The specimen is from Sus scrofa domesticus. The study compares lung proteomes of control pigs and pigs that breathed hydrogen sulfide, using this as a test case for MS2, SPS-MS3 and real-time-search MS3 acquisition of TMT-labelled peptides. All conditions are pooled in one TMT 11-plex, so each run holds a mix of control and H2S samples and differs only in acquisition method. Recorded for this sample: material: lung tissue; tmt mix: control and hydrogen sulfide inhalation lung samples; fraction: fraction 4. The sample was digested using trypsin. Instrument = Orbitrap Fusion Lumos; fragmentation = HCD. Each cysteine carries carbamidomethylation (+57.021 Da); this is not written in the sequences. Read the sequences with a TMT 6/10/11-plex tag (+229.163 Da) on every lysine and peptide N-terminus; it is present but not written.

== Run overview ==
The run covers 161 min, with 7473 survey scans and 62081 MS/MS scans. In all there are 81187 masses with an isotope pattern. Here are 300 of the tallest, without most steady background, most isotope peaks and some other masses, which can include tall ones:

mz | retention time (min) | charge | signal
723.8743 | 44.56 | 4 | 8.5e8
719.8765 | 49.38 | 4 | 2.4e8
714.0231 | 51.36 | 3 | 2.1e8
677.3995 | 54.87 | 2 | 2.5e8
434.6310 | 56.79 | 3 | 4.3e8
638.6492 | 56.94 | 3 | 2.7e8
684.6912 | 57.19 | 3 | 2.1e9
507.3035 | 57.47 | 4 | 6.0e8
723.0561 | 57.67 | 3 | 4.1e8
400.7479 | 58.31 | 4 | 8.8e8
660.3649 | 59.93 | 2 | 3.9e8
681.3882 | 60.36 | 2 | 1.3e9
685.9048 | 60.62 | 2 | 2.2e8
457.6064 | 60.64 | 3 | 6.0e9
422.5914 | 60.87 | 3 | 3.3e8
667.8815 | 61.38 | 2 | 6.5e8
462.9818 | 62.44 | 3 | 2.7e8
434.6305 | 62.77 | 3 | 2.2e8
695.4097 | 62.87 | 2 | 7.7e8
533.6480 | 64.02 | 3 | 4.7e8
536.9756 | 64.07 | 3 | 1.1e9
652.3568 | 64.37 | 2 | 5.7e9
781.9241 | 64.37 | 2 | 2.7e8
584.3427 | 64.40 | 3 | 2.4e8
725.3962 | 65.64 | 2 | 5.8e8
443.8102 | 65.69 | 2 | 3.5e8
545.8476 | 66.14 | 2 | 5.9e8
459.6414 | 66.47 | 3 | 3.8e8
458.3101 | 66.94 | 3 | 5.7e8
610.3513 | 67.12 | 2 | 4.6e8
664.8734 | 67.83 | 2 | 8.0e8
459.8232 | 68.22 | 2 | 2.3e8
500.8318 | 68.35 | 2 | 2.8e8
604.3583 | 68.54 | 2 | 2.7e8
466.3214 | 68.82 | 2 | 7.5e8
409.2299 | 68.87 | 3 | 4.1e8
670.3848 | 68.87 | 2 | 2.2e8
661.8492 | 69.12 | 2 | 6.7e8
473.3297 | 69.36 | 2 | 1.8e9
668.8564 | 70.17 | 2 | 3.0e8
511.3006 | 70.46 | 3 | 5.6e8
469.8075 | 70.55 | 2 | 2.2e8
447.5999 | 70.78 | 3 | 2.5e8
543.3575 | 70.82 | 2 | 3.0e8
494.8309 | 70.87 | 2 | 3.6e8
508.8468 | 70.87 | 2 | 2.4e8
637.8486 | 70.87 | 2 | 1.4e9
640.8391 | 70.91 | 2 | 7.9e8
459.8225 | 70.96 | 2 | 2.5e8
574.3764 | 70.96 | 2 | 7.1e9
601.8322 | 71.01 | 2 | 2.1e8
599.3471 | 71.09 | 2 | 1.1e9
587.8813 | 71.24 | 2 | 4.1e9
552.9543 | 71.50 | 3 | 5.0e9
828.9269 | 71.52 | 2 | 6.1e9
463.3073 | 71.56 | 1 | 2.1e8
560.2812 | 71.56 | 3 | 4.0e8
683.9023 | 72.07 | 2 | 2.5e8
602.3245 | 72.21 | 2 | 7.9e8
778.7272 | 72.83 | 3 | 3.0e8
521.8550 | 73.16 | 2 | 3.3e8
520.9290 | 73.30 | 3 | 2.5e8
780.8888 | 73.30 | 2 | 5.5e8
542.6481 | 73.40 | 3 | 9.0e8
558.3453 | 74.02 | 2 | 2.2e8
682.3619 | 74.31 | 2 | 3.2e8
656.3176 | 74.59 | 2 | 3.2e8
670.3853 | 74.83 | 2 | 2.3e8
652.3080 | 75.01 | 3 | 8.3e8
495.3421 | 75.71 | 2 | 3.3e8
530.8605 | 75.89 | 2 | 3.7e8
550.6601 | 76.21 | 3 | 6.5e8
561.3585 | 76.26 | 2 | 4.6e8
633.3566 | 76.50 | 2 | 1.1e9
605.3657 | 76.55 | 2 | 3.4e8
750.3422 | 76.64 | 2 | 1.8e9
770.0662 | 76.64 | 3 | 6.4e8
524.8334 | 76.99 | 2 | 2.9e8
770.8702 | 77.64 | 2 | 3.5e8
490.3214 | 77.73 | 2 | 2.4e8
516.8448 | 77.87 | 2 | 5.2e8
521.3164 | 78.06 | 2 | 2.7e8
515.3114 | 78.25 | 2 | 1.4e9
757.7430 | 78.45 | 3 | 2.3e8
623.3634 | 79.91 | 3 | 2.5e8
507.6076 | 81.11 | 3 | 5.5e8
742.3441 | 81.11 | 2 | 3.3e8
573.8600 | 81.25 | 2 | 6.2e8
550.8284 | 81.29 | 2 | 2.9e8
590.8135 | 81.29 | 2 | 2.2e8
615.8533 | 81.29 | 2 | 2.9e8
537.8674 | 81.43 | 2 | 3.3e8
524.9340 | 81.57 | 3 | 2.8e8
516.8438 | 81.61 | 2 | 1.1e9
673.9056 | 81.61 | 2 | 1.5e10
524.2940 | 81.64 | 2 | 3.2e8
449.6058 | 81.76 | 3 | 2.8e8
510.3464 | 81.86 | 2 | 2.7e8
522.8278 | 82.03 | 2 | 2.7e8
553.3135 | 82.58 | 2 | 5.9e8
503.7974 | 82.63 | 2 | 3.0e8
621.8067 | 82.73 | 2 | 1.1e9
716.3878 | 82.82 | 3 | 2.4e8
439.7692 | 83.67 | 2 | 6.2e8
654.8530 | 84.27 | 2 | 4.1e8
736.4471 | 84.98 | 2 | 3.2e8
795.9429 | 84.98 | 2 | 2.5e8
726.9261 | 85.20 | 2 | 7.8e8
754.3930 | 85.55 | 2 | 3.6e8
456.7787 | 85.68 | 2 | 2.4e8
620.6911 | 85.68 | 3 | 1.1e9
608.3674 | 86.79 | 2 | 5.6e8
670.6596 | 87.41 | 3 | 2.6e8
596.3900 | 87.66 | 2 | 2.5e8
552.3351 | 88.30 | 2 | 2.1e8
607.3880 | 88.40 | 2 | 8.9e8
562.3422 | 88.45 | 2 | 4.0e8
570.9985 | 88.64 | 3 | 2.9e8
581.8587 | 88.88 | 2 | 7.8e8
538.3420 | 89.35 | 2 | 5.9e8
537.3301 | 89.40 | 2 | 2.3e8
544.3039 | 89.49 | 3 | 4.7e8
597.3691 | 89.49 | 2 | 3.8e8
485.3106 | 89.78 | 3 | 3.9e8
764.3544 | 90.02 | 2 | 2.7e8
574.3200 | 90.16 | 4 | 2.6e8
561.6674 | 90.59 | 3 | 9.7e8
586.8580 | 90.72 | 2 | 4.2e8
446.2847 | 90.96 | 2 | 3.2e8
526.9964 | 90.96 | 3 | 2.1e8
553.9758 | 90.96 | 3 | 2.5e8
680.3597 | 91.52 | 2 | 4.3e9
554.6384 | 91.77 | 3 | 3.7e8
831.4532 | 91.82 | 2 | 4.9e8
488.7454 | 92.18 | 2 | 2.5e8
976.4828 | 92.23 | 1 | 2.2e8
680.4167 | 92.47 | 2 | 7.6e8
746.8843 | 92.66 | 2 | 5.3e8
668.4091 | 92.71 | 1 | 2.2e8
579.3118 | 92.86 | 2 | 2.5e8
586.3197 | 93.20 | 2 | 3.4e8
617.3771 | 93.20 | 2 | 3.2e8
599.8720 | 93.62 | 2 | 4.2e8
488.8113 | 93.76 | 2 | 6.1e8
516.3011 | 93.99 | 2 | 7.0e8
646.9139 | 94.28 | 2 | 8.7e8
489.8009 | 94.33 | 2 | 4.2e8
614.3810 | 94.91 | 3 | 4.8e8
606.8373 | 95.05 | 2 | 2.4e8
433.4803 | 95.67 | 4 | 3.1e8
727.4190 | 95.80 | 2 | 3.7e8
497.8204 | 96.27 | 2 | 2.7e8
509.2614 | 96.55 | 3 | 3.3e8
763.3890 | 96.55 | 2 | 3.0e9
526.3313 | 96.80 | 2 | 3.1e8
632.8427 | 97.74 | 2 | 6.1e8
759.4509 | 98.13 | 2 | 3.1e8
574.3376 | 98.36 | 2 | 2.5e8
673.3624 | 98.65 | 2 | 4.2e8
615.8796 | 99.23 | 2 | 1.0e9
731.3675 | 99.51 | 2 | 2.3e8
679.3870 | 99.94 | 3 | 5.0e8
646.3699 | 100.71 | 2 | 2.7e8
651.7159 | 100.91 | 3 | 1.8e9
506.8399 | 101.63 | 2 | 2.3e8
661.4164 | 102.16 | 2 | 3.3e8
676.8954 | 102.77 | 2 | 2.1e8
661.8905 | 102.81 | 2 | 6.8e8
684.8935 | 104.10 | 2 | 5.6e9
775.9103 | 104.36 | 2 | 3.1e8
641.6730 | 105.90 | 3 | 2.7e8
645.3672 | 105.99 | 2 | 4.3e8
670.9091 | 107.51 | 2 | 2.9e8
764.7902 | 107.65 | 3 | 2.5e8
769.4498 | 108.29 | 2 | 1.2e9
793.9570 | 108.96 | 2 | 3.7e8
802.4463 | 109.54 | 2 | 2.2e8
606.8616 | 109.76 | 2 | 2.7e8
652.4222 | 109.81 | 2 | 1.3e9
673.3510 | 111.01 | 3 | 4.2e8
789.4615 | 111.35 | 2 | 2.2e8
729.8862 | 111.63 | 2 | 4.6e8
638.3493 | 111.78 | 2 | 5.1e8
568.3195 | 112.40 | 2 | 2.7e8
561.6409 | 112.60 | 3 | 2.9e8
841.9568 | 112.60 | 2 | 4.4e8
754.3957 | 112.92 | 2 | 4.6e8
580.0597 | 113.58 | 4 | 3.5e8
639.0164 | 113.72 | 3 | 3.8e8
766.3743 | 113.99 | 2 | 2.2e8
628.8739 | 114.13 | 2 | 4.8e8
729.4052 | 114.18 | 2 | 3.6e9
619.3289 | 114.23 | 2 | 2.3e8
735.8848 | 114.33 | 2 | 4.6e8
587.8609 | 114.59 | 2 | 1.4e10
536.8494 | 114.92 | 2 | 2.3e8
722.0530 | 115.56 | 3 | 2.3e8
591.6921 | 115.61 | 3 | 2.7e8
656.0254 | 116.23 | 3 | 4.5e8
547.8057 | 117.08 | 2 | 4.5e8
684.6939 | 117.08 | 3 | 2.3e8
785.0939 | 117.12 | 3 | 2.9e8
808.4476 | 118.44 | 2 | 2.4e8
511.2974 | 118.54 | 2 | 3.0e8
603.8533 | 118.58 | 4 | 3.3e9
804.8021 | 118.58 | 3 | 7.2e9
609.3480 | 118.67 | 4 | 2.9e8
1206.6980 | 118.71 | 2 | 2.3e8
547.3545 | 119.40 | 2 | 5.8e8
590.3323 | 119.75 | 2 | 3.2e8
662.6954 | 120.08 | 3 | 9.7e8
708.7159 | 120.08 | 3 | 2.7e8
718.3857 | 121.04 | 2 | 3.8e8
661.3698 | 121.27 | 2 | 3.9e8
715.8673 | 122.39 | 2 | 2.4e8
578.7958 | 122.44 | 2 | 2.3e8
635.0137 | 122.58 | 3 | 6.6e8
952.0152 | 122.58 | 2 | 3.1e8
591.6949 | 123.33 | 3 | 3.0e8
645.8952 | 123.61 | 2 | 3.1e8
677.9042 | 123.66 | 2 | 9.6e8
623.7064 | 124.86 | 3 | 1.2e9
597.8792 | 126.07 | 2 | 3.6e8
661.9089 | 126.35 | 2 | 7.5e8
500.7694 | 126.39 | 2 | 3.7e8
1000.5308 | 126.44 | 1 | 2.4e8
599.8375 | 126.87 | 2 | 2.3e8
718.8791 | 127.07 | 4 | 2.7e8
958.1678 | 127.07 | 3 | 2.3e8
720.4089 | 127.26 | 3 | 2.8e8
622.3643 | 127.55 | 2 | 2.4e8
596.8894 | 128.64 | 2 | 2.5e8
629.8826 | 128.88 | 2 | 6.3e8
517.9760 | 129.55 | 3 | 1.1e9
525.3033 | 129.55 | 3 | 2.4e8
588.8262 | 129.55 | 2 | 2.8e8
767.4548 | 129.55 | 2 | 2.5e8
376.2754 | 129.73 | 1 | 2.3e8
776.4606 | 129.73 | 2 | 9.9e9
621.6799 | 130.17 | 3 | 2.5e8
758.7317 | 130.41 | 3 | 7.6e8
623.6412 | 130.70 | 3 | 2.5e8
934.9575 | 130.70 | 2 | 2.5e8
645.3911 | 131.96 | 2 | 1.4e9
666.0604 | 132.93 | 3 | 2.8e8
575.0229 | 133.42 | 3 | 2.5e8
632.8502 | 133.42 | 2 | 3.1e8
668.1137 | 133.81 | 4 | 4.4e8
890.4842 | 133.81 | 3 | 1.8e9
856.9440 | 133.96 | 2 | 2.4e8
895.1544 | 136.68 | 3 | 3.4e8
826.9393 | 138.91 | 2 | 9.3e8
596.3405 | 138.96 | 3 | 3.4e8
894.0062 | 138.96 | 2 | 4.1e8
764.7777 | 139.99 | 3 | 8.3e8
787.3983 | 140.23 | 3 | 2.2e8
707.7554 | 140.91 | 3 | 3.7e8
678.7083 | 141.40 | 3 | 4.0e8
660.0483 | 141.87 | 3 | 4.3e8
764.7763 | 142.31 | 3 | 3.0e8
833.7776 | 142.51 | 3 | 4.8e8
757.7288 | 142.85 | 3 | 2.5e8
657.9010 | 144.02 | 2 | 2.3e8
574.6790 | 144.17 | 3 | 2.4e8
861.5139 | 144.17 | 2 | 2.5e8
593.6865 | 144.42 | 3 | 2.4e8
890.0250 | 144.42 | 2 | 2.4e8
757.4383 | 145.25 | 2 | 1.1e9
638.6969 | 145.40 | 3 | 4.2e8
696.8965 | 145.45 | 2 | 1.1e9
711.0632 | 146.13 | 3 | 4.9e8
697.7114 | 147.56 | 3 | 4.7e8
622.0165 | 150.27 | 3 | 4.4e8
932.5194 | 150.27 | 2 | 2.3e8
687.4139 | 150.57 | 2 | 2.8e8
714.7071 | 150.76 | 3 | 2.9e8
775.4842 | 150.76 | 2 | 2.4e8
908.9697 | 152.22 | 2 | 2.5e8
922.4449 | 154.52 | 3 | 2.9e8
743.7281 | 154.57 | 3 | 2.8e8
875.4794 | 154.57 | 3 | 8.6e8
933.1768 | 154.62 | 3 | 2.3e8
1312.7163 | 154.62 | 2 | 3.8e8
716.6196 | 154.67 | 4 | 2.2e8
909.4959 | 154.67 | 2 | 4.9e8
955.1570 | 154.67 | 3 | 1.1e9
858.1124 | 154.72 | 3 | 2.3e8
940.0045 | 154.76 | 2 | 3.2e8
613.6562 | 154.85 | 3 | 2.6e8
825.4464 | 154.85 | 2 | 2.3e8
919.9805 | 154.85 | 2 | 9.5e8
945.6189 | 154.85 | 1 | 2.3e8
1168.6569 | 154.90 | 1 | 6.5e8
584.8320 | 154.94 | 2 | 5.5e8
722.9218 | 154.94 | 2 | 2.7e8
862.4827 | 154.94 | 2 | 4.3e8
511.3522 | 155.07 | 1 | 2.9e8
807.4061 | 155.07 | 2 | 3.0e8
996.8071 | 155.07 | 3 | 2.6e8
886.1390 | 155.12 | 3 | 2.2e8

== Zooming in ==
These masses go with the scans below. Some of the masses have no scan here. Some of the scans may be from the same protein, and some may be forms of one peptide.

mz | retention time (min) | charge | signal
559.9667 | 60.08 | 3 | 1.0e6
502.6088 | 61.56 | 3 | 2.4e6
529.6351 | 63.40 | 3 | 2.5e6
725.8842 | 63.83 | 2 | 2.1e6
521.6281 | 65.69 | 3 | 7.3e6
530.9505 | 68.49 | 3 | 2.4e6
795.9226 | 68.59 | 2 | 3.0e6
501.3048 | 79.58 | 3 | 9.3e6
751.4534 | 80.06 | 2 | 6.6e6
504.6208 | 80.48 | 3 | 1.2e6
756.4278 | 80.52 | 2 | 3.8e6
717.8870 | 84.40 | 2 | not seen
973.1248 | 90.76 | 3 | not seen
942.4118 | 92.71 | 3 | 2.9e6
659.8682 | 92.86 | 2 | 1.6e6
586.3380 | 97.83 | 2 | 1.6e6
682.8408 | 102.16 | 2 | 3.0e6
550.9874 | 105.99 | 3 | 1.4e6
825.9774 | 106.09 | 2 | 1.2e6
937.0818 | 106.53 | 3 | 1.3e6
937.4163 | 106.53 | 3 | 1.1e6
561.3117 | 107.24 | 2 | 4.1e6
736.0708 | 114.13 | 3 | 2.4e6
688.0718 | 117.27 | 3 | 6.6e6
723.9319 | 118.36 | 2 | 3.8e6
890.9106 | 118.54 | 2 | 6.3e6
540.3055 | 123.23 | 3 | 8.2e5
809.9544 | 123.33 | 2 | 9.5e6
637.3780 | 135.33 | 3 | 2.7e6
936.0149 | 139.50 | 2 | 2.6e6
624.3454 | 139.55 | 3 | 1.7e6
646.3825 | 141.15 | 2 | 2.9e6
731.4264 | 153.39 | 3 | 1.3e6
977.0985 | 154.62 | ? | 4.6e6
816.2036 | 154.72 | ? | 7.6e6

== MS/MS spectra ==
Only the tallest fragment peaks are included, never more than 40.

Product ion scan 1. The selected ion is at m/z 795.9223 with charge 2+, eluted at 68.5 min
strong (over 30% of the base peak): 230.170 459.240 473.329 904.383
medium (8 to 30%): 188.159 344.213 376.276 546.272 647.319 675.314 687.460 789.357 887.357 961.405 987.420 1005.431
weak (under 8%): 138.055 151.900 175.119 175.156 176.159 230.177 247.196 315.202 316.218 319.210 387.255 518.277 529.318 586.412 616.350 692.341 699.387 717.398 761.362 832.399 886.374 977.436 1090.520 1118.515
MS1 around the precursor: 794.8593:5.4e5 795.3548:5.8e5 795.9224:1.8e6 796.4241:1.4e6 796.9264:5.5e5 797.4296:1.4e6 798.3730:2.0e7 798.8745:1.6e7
Fragment assignments:
ion	m/z
whole tag	230.170
a1	316.218
b1	344.213
y1	376.276
b2	459.240
y2	473.329
a3	518.277
b3	546.272
y3	586.412
a4	647.319
b4	675.314
y4	687.460
a5	761.362
b5	789.357
b6-H2O	886.374
b6-NH3	887.357
b6	904.383
a7	977.436
b7-H2O	987.420
b7	1005.431
a8	1090.520
b8	1118.515
Candidate sequences:
- NDSENDTLPK | near certain
Source protein: Melanoma inhibitory activity protein 2 (MIA2, A0A287A6D5)

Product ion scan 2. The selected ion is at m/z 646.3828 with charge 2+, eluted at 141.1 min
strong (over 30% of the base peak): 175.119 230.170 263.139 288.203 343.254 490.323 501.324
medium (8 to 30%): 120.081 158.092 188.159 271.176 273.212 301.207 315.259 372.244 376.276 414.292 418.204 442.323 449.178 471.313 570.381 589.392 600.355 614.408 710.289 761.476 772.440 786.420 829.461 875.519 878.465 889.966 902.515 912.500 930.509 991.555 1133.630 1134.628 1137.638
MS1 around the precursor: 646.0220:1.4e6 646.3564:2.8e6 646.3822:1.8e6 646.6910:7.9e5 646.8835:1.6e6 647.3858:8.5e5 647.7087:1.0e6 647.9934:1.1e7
Fragment assignments:
ion	m/z
immonium F	120.081
y1-NH3	158.092
y1	175.119
whole tag	230.170
y2-NH3	271.176
a1	273.212
y2	288.203
b1	301.207
b2	414.292
b3	501.324
b4	614.408
b5	761.476
b6	875.519
y7	878.465
y8	991.555
Candidate sequences:
- ALSIFNELR | near certain
Source protein: Cell division cycle protein 23 homolog (CDC23, A0A8D0WTH3)

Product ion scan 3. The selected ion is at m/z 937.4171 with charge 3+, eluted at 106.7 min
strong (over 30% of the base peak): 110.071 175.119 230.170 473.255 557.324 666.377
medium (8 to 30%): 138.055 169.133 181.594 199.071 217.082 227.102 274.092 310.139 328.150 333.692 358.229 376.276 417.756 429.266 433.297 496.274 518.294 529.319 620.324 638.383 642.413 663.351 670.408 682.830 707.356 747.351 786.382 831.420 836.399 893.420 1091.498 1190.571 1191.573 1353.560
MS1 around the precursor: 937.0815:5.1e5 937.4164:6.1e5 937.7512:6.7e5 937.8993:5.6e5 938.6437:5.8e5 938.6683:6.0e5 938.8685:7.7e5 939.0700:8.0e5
Fragment assignments:
ion	m/z
immonium H	110.071
y1	175.119
whole tag	230.170
int(PET-H2O)	310.139
int(PET)	328.150
b1	358.229
b2	473.255
y4	518.294
b3	620.324
b4	707.356
y7	831.420
b5	836.399
b6	893.420
y9	1091.498
y10	1190.571
y10 M+1	1191.573
b10	1353.560
Candidate sequences:
- QDFSEGSEEDHEVMESPETLER selected as M+1 | near certain
Source protein: Ribonuclease H2 subunit C (RNASEH2C, A0A4X1UL22)

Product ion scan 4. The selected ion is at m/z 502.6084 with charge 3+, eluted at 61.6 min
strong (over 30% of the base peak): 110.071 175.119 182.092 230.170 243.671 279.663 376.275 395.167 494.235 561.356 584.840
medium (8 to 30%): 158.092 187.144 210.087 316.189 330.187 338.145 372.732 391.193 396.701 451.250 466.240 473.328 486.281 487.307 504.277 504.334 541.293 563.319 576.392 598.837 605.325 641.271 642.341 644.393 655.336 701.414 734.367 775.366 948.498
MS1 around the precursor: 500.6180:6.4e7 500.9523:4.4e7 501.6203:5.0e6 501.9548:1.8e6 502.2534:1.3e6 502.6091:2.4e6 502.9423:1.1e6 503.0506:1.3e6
Fragment assignments:
ion	m/z
y1-NH3	158.092
y1	175.119
whole tag	230.170
b3 2+	279.663
b4 2+	330.187
y3	391.193
b6 2+	451.250
y8-NH3 2+	466.240
y4	504.277
b3-NH3	541.293
y5	605.325
b4-NH3	642.341
y6	734.367
y8	948.498
Candidate sequences:
- RGDTIETLSER | near certain
Source protein: Trifunctional purine biosynthetic protein adenosine-3 (A0A480JW12)

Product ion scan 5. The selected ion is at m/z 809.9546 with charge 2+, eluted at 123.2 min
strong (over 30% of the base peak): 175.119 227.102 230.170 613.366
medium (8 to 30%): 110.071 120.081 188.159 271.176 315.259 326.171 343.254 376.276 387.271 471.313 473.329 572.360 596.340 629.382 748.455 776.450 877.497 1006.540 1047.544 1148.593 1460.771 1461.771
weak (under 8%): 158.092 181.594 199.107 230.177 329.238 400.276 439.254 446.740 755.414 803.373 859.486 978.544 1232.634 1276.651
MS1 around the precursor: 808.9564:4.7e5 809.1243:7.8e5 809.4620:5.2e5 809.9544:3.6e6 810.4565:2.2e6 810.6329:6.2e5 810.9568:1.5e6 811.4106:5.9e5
Fragment assignments:
ion	m/z
immonium F	120.081
y1-NH3	158.092
y1	175.119
int(EP-CO)	199.107
int(EP)	227.102
whole tag	230.170
y2-NH3	271.176
a1	315.259
int(PEV)	326.171
b1	343.254
y3	387.271
int(PEVL)	439.254
b2	471.313
b3	572.360
y5-NH3	596.340
y5	613.366
b4	629.382
a5	748.455
b5	776.450
b6-H2O	859.486
b6	877.497
a7	978.544
b7	1006.540
y9	1047.544
y10	1148.593
b9	1232.634
y11	1276.651
Candidate sequences:
- LQTGFTEPEVLR | near certain
Source protein: AP2-associated protein kinase 1 (A0A8D0QJU0)

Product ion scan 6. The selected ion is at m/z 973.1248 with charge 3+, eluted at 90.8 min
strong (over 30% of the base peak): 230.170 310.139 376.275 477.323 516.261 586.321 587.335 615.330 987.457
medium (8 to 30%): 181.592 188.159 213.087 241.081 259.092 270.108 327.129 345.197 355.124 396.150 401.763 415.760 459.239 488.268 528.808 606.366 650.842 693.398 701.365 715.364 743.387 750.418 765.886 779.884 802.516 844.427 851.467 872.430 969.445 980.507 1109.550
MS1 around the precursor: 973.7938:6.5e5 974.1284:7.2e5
Fragment assignments:
ion	m/z
int(DP)	213.087
whole tag	230.170
int(EE-H2O)	241.081
int(EE)	259.092
int(DPG)	270.108
int(DPP)	310.139
int(PGDG)	327.129
b1	345.197
y1	376.275
b3	459.239
y2	477.323
a4	488.268
b4	516.261
a5	587.335
y3	606.366
b5	615.330
y4	693.398
b6	743.387
y5	750.418
y6	851.467
b7	872.430
b8-H2O	969.445
y7	980.507
b8	987.457
y8	1109.550
Candidate sequences:
- DGGGVQEDPPDPGDGSVEETGSETK | near certain
Source protein: Vacuolar fusion protein MON1 homolog (MON1B, A0A480JRT2)

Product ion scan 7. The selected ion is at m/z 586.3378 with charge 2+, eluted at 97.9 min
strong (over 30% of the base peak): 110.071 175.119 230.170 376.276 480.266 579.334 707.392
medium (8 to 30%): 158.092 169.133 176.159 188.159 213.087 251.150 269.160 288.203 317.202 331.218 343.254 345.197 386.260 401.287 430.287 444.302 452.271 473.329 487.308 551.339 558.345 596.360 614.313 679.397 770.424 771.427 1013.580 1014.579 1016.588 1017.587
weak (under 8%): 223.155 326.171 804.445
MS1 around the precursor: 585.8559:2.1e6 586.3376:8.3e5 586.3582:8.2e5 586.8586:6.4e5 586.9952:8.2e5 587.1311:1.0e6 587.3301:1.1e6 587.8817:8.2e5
Fragment assignments:
ion	m/z
immonium H	110.071
whole tag	230.170
y2-H2O	251.150
y2	269.160
b1	317.202
a2	452.271
b2	480.266
a3	551.339
b3	579.334
a4	679.397
b4	707.392
b5	804.445
Candidate sequences:
- SYVQPVHL | near certain
Source protein: GRB2 related adaptor protein (A0A8D1R395)

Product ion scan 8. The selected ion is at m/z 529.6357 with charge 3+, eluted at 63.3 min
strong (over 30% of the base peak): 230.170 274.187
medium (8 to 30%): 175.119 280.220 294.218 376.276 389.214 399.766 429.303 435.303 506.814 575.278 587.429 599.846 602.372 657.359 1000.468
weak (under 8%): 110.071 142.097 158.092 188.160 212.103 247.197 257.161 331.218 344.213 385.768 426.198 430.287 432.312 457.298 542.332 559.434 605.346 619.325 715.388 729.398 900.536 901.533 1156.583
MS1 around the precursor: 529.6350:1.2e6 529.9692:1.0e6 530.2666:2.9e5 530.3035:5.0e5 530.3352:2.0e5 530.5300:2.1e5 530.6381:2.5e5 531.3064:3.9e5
Fragment assignments:
ion	m/z
y1-NH3	158.092
y1	175.119
int(PN)	212.103
whole tag	230.170
y2-NH3	257.161
y2	274.187
b1 2+	294.218
y3	389.214
b3 2+	399.766
int(PNVD)	426.198
b5 2+	506.814
b6 2+	542.332
a1	559.434
y5	575.278
b1	587.429
b7 2+	599.846
b8 2+	657.359
y9	1000.468
Candidate sequences:
- KPNVDADDVR | near certain
Source protein: TATA-box binding protein associated factor 9b (TAF9B, A0A8D1E353)

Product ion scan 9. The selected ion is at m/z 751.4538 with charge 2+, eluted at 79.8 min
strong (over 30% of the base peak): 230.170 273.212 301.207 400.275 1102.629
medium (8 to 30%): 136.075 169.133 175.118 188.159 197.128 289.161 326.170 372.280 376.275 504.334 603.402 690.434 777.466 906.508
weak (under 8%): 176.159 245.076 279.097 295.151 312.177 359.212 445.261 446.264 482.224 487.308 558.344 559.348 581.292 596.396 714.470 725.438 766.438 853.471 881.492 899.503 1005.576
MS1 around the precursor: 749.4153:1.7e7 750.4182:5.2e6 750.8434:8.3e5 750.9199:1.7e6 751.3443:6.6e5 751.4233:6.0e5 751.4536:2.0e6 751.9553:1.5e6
Fragment assignments:
ion	m/z
int(VP-CO)	169.133
int(VP)	197.128
whole tag	230.170
a1	273.212
b1	301.207
int(PVE)	326.170
a2	372.280
y1	376.275
b2	400.275
y2-NH3	487.308
y2	504.334
b4	596.396
y3	603.402
y4	690.434
b5	725.438
y5	777.466
b7-H2O	881.492
b7	899.503
y6	906.508
y7	1005.576
y8	1102.629
Candidate sequences:
- AVPVESSVQK | near certain
Source protein: Adenosine 3'-phospho 5'-phosphosulfate transporter 1 (A0A8D0N9P4)

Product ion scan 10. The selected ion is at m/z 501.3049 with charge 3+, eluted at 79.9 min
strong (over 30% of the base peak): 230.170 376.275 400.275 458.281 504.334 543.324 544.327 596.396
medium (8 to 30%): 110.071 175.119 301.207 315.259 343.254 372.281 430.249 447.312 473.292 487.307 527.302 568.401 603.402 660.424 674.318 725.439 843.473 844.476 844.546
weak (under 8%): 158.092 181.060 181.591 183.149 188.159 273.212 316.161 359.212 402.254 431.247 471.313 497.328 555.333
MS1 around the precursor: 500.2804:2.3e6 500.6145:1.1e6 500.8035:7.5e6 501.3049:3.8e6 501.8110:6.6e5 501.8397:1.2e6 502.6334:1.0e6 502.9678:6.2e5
Same neutral mass as scan 9, at another charge and at about the same time. The peaks in common include scan 9's b1, b2, b4, b5, y1, y2 and y3.
Fragment assignments:
ion	m/z
whole tag	230.170
a1	273.212
b1	301.207
a2	372.281
y1	376.275
b2	400.275
y2-NH3	487.307
b3	497.328
y2	504.334
a4	568.401
b4	596.396
y3	603.402
b5	725.439
Candidate sequences:
- AVPVESSVQK | near certain
Source protein: Adenosine 3'-phospho 5'-phosphosulfate transporter 1 (A0A8D0N9P4)

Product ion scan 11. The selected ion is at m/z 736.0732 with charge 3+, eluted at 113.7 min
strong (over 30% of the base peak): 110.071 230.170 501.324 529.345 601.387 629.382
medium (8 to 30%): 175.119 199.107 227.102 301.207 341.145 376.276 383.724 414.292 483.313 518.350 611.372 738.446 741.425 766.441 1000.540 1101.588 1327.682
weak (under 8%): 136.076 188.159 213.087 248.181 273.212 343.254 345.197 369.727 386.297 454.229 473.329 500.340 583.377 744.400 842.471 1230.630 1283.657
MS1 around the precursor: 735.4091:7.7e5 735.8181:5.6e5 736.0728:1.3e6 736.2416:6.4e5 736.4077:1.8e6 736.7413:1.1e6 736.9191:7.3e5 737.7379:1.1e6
Fragment assignments:
ion	m/z
immonium H	110.071
y1	175.119
int(TP)	199.107
int(PD)	213.087
int(PE)	227.102
whole tag	230.170
a1	273.212
b1	301.207
int(PDQ)	341.145
b5 2+	383.724
a2	386.297
b2	414.292
int(PDQL)	454.229
a3	473.329
b3-H2O	483.313
b3	501.324
y4	529.345
a4	601.387
b4-H2O	611.372
b4	629.382
a5	738.446
y6	741.425
b5	766.441
y7	842.471
y9	1000.540
y10	1101.588
y11	1230.630
y12	1327.682
Candidate sequences:
- ALSQHLPETGTTPDQLLR | near certain
Source protein: KN motif and ankyrin repeat domain-containing protein 4 (KANK4, A0A8D0RAU3)

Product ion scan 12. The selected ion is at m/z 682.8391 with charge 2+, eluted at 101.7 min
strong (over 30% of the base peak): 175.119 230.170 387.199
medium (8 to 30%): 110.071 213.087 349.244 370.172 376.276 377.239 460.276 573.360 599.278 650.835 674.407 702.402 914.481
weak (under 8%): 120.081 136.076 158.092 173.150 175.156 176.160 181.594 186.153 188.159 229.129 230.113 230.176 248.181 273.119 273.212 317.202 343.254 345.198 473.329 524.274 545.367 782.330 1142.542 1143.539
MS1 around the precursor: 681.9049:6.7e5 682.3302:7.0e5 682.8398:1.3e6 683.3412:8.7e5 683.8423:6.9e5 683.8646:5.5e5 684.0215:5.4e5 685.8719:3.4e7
Fragment assignments:
ion	m/z
immonium F	120.081
y1-NH3	158.092
y1	175.119
int(PD)	213.087
whole tag	230.170
y2-NH3	273.119
a1	349.244
y3-NH3	370.172
b1	377.239
y3	387.199
b2-CH4SO	460.276
b2	524.274
b3-CH4SO	573.360
y5	599.278
b4-CH4SO	702.402
b6-CH4SO	914.481
Candidate sequences:
- FM(ox)LEPDPDR | near certain
Source protein: AP2-associated protein kinase 1 (A0A8D0QJU0)

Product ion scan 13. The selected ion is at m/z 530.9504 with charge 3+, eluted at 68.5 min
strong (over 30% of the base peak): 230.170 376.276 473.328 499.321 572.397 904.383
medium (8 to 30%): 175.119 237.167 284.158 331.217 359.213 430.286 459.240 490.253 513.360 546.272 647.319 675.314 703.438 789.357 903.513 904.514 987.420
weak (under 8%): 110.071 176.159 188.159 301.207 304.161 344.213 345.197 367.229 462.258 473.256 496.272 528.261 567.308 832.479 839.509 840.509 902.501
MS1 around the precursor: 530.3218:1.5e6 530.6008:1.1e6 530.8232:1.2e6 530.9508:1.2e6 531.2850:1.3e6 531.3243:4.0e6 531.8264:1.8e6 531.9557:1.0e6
Same neutral mass as scan 1, at another charge and at about the same time. Recurring here: scan 1's b1, b2, b3, b4, b5, b6, y1 and y2.
Fragment assignments:
ion	m/z
whole tag	230.170
y2 2+	237.167
b1	344.213
y1	376.276
b2	459.240
y2	473.328
b3-H2O	528.261
b3	546.272
a4	647.319
b4	675.314
b5	789.357
b6	904.383
b7-H2O	987.420
Candidate sequences:
- NDSENDTLPK | near certain
Source protein: Melanoma inhibitory activity protein 2 (MIA2, A0A287A6D5)

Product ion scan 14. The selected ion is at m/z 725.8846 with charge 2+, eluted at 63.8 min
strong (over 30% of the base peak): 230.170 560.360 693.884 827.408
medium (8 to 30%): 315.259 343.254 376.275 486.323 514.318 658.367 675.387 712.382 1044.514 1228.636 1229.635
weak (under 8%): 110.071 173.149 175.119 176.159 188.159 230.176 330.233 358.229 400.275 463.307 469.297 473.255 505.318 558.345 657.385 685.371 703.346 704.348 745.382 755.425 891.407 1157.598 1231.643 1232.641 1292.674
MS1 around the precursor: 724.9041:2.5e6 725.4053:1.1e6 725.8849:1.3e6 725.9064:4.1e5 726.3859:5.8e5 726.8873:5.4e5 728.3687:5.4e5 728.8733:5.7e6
Fragment assignments:
ion	m/z
whole tag	230.170
a1	315.259
b1	343.254
y1	376.275
b2	400.275
y2	463.307
a3	486.323
b3	514.318
y3	560.360
y4	675.387
precursor-CH4SO 2+	693.884
b5-CH4SO	712.382
b6-CH4SO	827.408
b6	891.407
y8-CH4SO	1044.514
Candidate sequences:
- IGNM(ox)DDPSK | near certain
Source protein: Claudin 18 (CLDN18, A0A8D1VH65)

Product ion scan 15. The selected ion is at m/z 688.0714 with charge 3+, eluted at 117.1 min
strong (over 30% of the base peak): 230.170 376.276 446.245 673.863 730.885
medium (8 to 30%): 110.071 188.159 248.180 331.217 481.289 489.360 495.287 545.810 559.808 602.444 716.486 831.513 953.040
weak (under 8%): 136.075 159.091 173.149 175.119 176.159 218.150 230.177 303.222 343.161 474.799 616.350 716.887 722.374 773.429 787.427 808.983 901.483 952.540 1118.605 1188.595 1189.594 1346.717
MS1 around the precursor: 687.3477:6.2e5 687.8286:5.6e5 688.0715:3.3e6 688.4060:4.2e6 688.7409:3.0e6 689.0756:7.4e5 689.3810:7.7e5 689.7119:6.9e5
Fragment assignments:
ion	m/z
whole tag	230.170
a1	303.222
b1	331.217
int(LDN)	343.161
y1	376.276
b2	446.245
y2	489.360
b5 2+	495.287
b6 2+	559.808
y3	602.444
b7 2+	616.350
b8 2+	673.863
y4	716.486
b9-NH3 2+	722.374
b9 2+	730.885
b10 2+	787.427
y10 2+	808.983
y5	831.513
b6	1118.605
b8	1346.717
Candidate sequences:
- TDKGEELDNLIK | near certain
Source protein: LIM zinc-binding domain-containing protein (A0A4X1V320)

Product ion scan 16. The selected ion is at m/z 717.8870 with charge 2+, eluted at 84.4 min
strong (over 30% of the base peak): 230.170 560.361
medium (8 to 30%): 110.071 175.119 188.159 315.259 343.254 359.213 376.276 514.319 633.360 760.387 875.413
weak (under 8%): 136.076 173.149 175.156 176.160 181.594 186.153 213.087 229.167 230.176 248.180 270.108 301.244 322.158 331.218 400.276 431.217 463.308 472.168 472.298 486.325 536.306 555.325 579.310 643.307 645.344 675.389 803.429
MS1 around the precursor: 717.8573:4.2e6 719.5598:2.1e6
Compared with scan 14, this peptide measures about 16.00 Da lighter. Recurring here: that scan's b1, b2, b3, y1, y2, y3 and y4. Shifted by that mass: scan 14's b6 to 875.413.
Fragment assignments:
ion	m/z
whole tag	230.170
a1	315.259
b1	343.254
y1	376.276
b2	400.276
y2	463.308
a3	486.325
b3	514.319
y3	560.361
y4	675.389
b5	760.387
b6	875.413
Candidate sequences:
- IGNMDDPSK | near certain
Source protein: Claudin 18 (CLDN18, A0A8D1VH65)

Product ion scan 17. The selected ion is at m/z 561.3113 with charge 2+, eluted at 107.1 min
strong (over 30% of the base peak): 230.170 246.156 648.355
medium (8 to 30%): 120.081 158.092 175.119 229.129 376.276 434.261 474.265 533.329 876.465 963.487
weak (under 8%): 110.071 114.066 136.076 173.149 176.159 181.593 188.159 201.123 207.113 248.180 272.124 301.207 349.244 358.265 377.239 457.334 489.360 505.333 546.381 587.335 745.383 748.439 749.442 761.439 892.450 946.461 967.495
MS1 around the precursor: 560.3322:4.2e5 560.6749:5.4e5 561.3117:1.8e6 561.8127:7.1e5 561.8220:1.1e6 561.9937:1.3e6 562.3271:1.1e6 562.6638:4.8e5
Fragment assignments:
ion	m/z
immonium F	120.081
y1-NH3	158.092
y1	175.119
y2-NH3	229.129
whole tag	230.170
y2	246.156
int(GVD)	272.124
a1	349.244
b1	377.239
b2	434.261
y4	474.265
a3	505.333
b3	533.329
b4	648.355
y7	745.383
b5	761.439
b6	876.465
Candidate sequences:
- FGVDLDAR | near certain
Source protein: Trifunctional purine biosynthetic protein adenosine-3 (A0A480JW12)

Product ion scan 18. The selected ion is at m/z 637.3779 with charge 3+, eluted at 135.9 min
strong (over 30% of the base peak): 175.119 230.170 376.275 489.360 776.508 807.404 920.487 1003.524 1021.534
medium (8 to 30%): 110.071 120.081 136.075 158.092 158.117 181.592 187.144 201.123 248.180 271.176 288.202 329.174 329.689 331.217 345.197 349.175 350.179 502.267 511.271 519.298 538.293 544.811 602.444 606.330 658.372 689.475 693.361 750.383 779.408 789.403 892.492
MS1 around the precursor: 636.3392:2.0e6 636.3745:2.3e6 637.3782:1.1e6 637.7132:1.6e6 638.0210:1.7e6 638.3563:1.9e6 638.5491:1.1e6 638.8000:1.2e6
Fragment assignments:
ion	m/z
int(IS)	201.123
whole tag	230.170
b1	331.217
y1	376.275
y2	489.360
b3	519.298
y3	602.444
b4	606.330
y4	689.475
b5	693.361
b6	750.383
y5	776.508
a7	779.408
b7	807.404
a8	892.492
b8	920.487
b9-H2O	1003.524
b9	1021.534
Candidate sequences:
- TTSSSGGLTISSLLK | near certain
Source protein: Vacuolar protein sorting-associated protein 53 homolog (VPS53, A0A480L6G7)

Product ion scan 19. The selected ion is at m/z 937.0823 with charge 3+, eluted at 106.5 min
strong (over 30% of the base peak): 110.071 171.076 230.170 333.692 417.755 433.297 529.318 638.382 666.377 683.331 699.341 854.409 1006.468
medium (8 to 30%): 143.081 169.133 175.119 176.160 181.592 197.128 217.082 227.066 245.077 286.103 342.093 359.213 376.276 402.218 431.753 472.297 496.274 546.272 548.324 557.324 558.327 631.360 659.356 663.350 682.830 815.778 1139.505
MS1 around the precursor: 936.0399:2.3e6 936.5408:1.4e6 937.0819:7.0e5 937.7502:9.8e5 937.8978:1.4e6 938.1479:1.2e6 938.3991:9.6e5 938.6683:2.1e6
Fragment assignments:
ion	m/z
immonium H	110.071
y1	175.119
whole tag	230.170
Candidate sequences:
- QDFSEGSEEDHEVMESPETLER | toss-up
- ETWDTAEEDSGTDSEYDESGK | long shot
The evidence is split between these peptides.
Source protein: Ribonuclease H2 subunit C (RNASEH2C, A0A4X1UL22), if the peptide is right
Likely also present: ELGHPVEEEDELESGDQDDEDDEDEDDGK, 4+, precursor 937.65. Ions: y1 376.276, y2 433.297, b2 472.297, b3 529.318, y3 548.324, y4 663.350, b4 666.377

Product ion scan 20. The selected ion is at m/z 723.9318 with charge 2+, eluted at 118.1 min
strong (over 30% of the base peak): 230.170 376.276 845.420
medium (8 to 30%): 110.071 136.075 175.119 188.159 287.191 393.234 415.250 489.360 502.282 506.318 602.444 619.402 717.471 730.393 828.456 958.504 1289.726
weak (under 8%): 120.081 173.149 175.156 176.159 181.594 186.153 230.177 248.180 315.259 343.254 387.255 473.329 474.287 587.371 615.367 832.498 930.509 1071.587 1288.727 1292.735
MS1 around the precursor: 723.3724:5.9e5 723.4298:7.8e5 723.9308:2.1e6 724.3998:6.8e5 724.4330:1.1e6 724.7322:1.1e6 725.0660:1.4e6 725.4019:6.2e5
Fragment assignments:
ion	m/z
whole tag	230.170
b1	287.191
y1	376.276
a2	387.255
b2	415.250
a3	474.287
y2	489.360
b3	502.282
a4	587.371
y3	602.444
b4	615.367
y4	717.471
b5	730.393
y5	832.498
b6	845.420
a7	930.509
b7	958.504
b8	1071.587
Candidate sequences:
- GQSLDDLIK | near certain
Source protein: LIM zinc-binding domain-containing protein (A0A4X1V320)

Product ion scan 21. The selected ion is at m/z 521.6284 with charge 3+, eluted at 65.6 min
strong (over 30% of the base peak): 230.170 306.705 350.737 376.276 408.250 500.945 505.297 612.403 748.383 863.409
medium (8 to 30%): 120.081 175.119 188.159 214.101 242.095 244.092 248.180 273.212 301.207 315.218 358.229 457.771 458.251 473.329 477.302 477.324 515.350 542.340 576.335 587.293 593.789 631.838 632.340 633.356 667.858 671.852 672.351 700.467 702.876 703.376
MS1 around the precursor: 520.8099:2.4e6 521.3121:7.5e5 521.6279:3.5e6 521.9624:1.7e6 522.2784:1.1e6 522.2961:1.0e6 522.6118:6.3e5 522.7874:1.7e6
Fragment assignments: none
Candidate sequences: none found

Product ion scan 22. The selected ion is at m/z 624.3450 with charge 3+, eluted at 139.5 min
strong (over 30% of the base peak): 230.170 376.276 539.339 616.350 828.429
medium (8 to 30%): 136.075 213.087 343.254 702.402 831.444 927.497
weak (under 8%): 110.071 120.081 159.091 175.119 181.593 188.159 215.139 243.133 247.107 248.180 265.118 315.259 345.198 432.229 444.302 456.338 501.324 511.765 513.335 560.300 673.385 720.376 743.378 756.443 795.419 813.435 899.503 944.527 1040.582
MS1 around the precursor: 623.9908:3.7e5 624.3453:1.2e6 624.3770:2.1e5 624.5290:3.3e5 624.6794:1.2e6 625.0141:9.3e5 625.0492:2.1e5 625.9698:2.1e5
Fragment assignments:
ion	m/z
immonium Y	136.075
int(DP)	213.087
int(LE-CO)	215.139
whole tag	230.170
int(LE)	243.133
a1	315.259
b1	343.254
y1	376.276
b2	444.302
b3	501.324
y2	539.339
b4	616.350
y3	702.402
y4-H2O	813.435
b6	828.429
y4	831.444
a7	899.503
b7	927.497
y5	944.527
b8	1040.582
Candidate sequences:
- LTGDPDVLEYYK | near certain
Source protein: GRB2 associated binding protein 1 (GAB1, A0A4X1VHF6)

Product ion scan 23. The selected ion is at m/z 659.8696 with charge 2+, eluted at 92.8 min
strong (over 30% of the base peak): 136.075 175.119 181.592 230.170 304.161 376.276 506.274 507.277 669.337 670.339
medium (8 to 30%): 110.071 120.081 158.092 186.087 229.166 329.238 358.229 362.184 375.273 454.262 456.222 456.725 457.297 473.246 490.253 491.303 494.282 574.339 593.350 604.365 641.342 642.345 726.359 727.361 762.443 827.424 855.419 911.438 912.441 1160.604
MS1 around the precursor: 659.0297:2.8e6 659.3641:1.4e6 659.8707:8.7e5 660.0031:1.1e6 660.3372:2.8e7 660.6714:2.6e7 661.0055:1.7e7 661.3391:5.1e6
Fragment assignments:
ion	m/z
immonium F	120.081
y1-NH3	158.092
y1	175.119
whole tag	230.170
y2	304.161
b1	358.229
b2	457.297
b3	604.365
Candidate sequences:
- QVFPSNLER | near certain
Source protein: Flavin-containing monooxygenase (FMO4, A0A8D1QM92)
Likely also present: GYGYGQGAGTLSM(ox)DK, 3+, precursor 660.34. Ions: y1 376.276, y2 491.303, b3 507.277, b4 670.339, b5 727.361, b6 855.419, b7 912.441

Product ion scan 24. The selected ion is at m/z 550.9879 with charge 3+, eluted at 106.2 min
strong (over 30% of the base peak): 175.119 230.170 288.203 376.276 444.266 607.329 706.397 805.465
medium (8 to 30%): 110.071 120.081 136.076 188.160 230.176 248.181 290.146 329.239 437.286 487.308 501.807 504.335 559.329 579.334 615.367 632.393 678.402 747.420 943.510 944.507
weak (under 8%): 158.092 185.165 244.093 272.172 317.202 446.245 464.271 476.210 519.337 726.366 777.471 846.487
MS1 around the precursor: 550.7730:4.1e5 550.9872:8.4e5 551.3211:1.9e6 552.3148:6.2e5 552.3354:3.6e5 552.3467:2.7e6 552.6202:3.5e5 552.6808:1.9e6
Fragment assignments:
ion	m/z
immonium Y	136.076
whole tag	230.170
int(DQ)	244.093
b1	329.239
y1	376.276
b2	444.266
y2-NH3	487.308
y2	504.335
a3	579.334
b3	607.329
y3-NH3	615.367
y3	632.393
a4	678.402
b4	706.397
y4	747.420
a5	777.471
b5	805.465
y5	846.487
Candidate sequences:
- VDYVVVDQQK | near certain
Source protein: GRB2 associated binding protein 1 (GAB1, A0A4X1VHF6)

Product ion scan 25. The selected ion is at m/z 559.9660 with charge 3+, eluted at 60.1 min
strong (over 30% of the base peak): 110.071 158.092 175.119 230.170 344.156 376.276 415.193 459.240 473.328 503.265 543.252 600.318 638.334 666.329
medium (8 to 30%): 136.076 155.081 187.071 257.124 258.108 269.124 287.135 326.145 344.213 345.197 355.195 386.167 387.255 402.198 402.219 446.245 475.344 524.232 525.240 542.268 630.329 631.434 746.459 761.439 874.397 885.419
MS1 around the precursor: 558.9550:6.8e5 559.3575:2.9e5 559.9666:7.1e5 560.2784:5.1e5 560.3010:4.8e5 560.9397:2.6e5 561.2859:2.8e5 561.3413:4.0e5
Fragment assignments:
ion	m/z
immonium H	110.071
immonium Y	136.076
whole tag	230.170
y1	376.276
b5 2+	402.198
b2	446.245
y2	475.344
b3	503.265
b7 2+	524.232
y4	631.434
a4	638.334
b4	666.329
y5	746.459
Candidate sequences:
- ESGYHEN(deam)GVVK | near certain
Source protein: Translocating chain-associated membrane protein (TRAM2, A0A0B8RVE8)

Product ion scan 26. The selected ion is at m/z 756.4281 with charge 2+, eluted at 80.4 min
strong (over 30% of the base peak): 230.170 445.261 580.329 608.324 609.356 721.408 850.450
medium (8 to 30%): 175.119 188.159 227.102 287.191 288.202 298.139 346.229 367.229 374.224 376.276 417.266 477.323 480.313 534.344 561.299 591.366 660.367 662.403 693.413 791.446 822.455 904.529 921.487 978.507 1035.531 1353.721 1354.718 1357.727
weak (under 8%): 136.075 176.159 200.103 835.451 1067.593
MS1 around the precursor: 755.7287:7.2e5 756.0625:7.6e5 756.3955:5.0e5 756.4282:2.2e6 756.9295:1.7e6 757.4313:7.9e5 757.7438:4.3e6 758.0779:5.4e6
Fragment assignments:
ion	m/z
immonium Y	136.075
whole tag	230.170
b1	287.191
a2	346.229
b2	374.224
y1	376.276
a3	417.266
b3	445.261
y2	477.323
y3	534.344
a4	580.329
y4	591.366
b4	608.324
y5	662.403
a5	693.413
b5	721.408
y6	791.446
a6	822.455
b6	850.450
y7	904.529
b7	921.487
b8	978.507
b9	1035.531
y8	1067.593
Candidate sequences:
- GSAYLEAGGTK | near certain
Source protein: Exosome complex component MTR3 (EXOSC6, A0A8D0NM10)

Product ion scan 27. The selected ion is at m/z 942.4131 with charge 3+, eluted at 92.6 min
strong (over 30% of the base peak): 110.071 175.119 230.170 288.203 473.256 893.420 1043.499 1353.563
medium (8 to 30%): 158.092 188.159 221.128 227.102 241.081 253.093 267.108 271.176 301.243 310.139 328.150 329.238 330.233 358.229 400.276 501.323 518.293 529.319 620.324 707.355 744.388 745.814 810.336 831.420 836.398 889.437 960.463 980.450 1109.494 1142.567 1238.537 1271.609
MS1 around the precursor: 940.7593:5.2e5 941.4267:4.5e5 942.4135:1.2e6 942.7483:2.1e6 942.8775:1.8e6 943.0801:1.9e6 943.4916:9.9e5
Fragment assignments:
ion	m/z
immonium H	110.071
y1-NH3	158.092
y1	175.119
int(PE)	227.102
whole tag	230.170
int(DH)	253.093
int(HE)	267.108
int(PET-H2O)	310.139
int(PET)	328.150
a1	330.233
b1	358.229
b2	473.256
y4	518.293
b3	620.324
b4	707.355
y6	744.388
b11 2+	745.814
b12 2+	810.336
y7	831.420
b5	836.398
b6	893.420
y8	960.463
b7	980.450
y9-CH4SO	1043.499
b8	1109.494
y10-CH4SO	1142.567
b9	1238.537
y11-CH4SO	1271.609
b10	1353.563
Candidate sequences:
- QDFSEGSEEDHEVM(ox)ESPETLER | near certain
Source protein: Ribonuclease H2 subunit C (RNASEH2C, A0A4X1UL22)

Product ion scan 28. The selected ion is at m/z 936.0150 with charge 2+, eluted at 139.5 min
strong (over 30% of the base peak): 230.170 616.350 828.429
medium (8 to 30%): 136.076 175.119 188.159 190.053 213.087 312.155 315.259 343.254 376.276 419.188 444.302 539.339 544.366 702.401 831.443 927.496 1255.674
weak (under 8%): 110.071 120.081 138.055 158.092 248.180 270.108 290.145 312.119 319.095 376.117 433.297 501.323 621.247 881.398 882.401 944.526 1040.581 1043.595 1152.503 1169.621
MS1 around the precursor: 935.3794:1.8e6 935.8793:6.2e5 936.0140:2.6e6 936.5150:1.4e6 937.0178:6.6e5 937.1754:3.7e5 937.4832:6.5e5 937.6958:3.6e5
Same neutral mass as scan 22, at another charge and at about the same time. Recurring here: that scan's b6, b7, b8, y1, y2, y3, y4 and y5.
Fragment assignments:
ion	m/z
immonium Y	136.076
int(DP)	213.087
whole tag	230.170
int(GDP)	270.108
int(PDV)	312.155
a1	315.259
b1	343.254
y1	376.276
b2	444.302
b3	501.323
y2	539.339
b4	616.350
y3	702.401
b6	828.429
y4	831.443
b7	927.496
y5	944.526
b8	1040.581
y6	1043.595
b9	1169.621
y8	1255.674
Candidate sequences:
- LTGDPDVLEYYK | near certain
Source protein: GRB2 associated binding protein 1 (GAB1, A0A4X1VHF6)

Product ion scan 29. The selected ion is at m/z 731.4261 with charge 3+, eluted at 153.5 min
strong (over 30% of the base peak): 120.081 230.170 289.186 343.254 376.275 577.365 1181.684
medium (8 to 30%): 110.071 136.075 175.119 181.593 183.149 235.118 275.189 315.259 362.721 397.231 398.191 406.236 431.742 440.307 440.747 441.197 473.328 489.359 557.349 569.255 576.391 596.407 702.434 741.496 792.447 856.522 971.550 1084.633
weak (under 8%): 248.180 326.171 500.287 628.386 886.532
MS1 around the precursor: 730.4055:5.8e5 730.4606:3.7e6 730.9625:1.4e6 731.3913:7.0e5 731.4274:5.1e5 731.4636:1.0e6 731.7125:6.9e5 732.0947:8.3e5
Fragment assignments:
ion	m/z
immonium H	110.071
immonium F	120.081
y1	175.119
whole tag	230.170
int(PH)	235.118
b3 2+	289.186
a1	315.259
int(PLD)	326.171
b1	343.254
b4 2+	362.721
b5-H2O 2+	397.231
b5 2+	406.236
b2	440.307
b6-H2O 2+	440.747
int(PLDD)	441.197
int(PLDDQ)	569.255
b3	577.365
y5-NH3	596.407
y6	741.496
y7	856.522
y8	971.550
y9	1084.633
y10	1181.684
Candidate sequences:
- IPHFSSLPLDDQVILLR | near certain
Source protein: Retinoic acid receptor RXR-gamma (RXRB, A0A8D0QH20)

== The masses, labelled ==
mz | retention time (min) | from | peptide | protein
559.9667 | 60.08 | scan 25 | ESGYHEN(deam)GVVK | TRAM2
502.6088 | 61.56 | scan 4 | RGDTIETLSER | Trifunctional purine biosynthetic protein adenosine-3 (A0A480JW12)
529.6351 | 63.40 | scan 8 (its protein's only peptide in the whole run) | KPNVDADDVR | TAF9B (rests on one peptide)
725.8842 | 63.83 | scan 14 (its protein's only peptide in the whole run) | IGNM(ox)DDPSK | CLDN18 (rests on one peptide)
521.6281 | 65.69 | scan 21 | unknown | -
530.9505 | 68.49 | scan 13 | NDSENDTLPK | MIA2
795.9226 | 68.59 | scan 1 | NDSENDTLPK | MIA2
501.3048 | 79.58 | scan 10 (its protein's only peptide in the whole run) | AVPVESSVQK | Adenosine 3'-phospho 5'-phosphosulfate transporter 1 (A0A8D0N9P4) (rests on one peptide)
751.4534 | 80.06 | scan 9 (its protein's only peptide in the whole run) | AVPVESSVQK | Adenosine 3'-phospho 5'-phosphosulfate transporter 1 (A0A8D0N9P4) (rests on one peptide)
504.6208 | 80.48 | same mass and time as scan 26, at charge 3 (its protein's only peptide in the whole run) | GSAYLEAGGTK | EXOSC6 (rests on one peptide)
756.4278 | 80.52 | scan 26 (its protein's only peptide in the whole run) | GSAYLEAGGTK | EXOSC6 (rests on one peptide)
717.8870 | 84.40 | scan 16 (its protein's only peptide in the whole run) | IGNMDDPSK | CLDN18 (rests on one peptide)
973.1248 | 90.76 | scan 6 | DGGGVQEDPPDPGDGSVEETGSETK | MON1B
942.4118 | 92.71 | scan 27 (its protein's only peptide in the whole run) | QDFSEGSEEDHEVM(ox)ESPETLER | RNASEH2C (rests on one peptide)
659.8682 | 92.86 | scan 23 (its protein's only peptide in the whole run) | QVFPSNLER | FMO4 (rests on one peptide)
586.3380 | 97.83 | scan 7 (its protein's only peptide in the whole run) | SYVQPVHL | GRB2 related adaptor protein (A0A8D1R395) (rests on one peptide)
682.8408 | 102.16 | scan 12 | FM(ox)LEPDPDR | AP2-associated protein kinase 1 (A0A8D0QJU0)
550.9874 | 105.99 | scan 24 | VDYVVVDQQK | GAB1
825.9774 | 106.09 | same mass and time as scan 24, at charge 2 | VDYVVVDQQK | GAB1
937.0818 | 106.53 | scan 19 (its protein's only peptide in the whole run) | QDFSEGSEEDHEVMESPETLER (uncertain) | RNASEH2C, if the peptide is right (rests on one peptide)
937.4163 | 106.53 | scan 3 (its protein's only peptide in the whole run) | QDFSEGSEEDHEVMESPETLER selected as M+1 | RNASEH2C (rests on one peptide)
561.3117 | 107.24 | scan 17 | FGVDLDAR | Trifunctional purine biosynthetic protein adenosine-3 (A0A480JW12)
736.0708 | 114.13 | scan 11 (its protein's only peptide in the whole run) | ALSQHLPETGTTPDQLLR | KANK4 (rests on one peptide)
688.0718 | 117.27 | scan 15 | TDKGEELDNLIK | LIM zinc-binding domain-containing protein (A0A4X1V320)
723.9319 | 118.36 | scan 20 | GQSLDDLIK | LIM zinc-binding domain-containing protein (A0A4X1V320)
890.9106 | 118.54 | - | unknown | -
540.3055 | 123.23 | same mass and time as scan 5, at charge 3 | LQTGFTEPEVLR | AP2-associated protein kinase 1 (A0A8D0QJU0)
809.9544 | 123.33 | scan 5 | LQTGFTEPEVLR | AP2-associated protein kinase 1 (A0A8D0QJU0)
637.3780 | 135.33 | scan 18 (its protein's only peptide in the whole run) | TTSSSGGLTISSLLK | VPS53 (rests on one peptide)
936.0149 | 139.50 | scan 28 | LTGDPDVLEYYK | GAB1
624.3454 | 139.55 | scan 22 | LTGDPDVLEYYK | GAB1
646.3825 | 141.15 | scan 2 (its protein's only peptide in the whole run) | ALSIFNELR | CDC23 (rests on one peptide)
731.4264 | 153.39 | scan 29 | IPHFSSLPLDDQVILLR | RXRB
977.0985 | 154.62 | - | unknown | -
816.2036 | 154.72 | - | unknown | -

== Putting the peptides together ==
- Scans 4 and 17: 2 peptides of Trifunctional purine biosynthetic protein adenosine-3 (A0A480JW12). These scans cover residues 698-705 and 965-975 of its 1010 residues.
- Scans 5 and 12: 2 peptides of AP2-associated protein kinase 1 (A0A8D0QJU0). These scans cover residues 147-158 and 297-305 of its 1131 residues.
- Scans 15 and 20: 2 peptides of LIM zinc-binding domain-containing protein (A0A4X1V320). These scans cover residues 248-259 and 380-388 of its 681 residues.
- Scans 22, 24 and 28: 2 peptides of GRB2 associated binding protein 1 (GAB1, A0A4X1VHF6). These scans cover residues 59-70 and 735-744 of its 772 residues.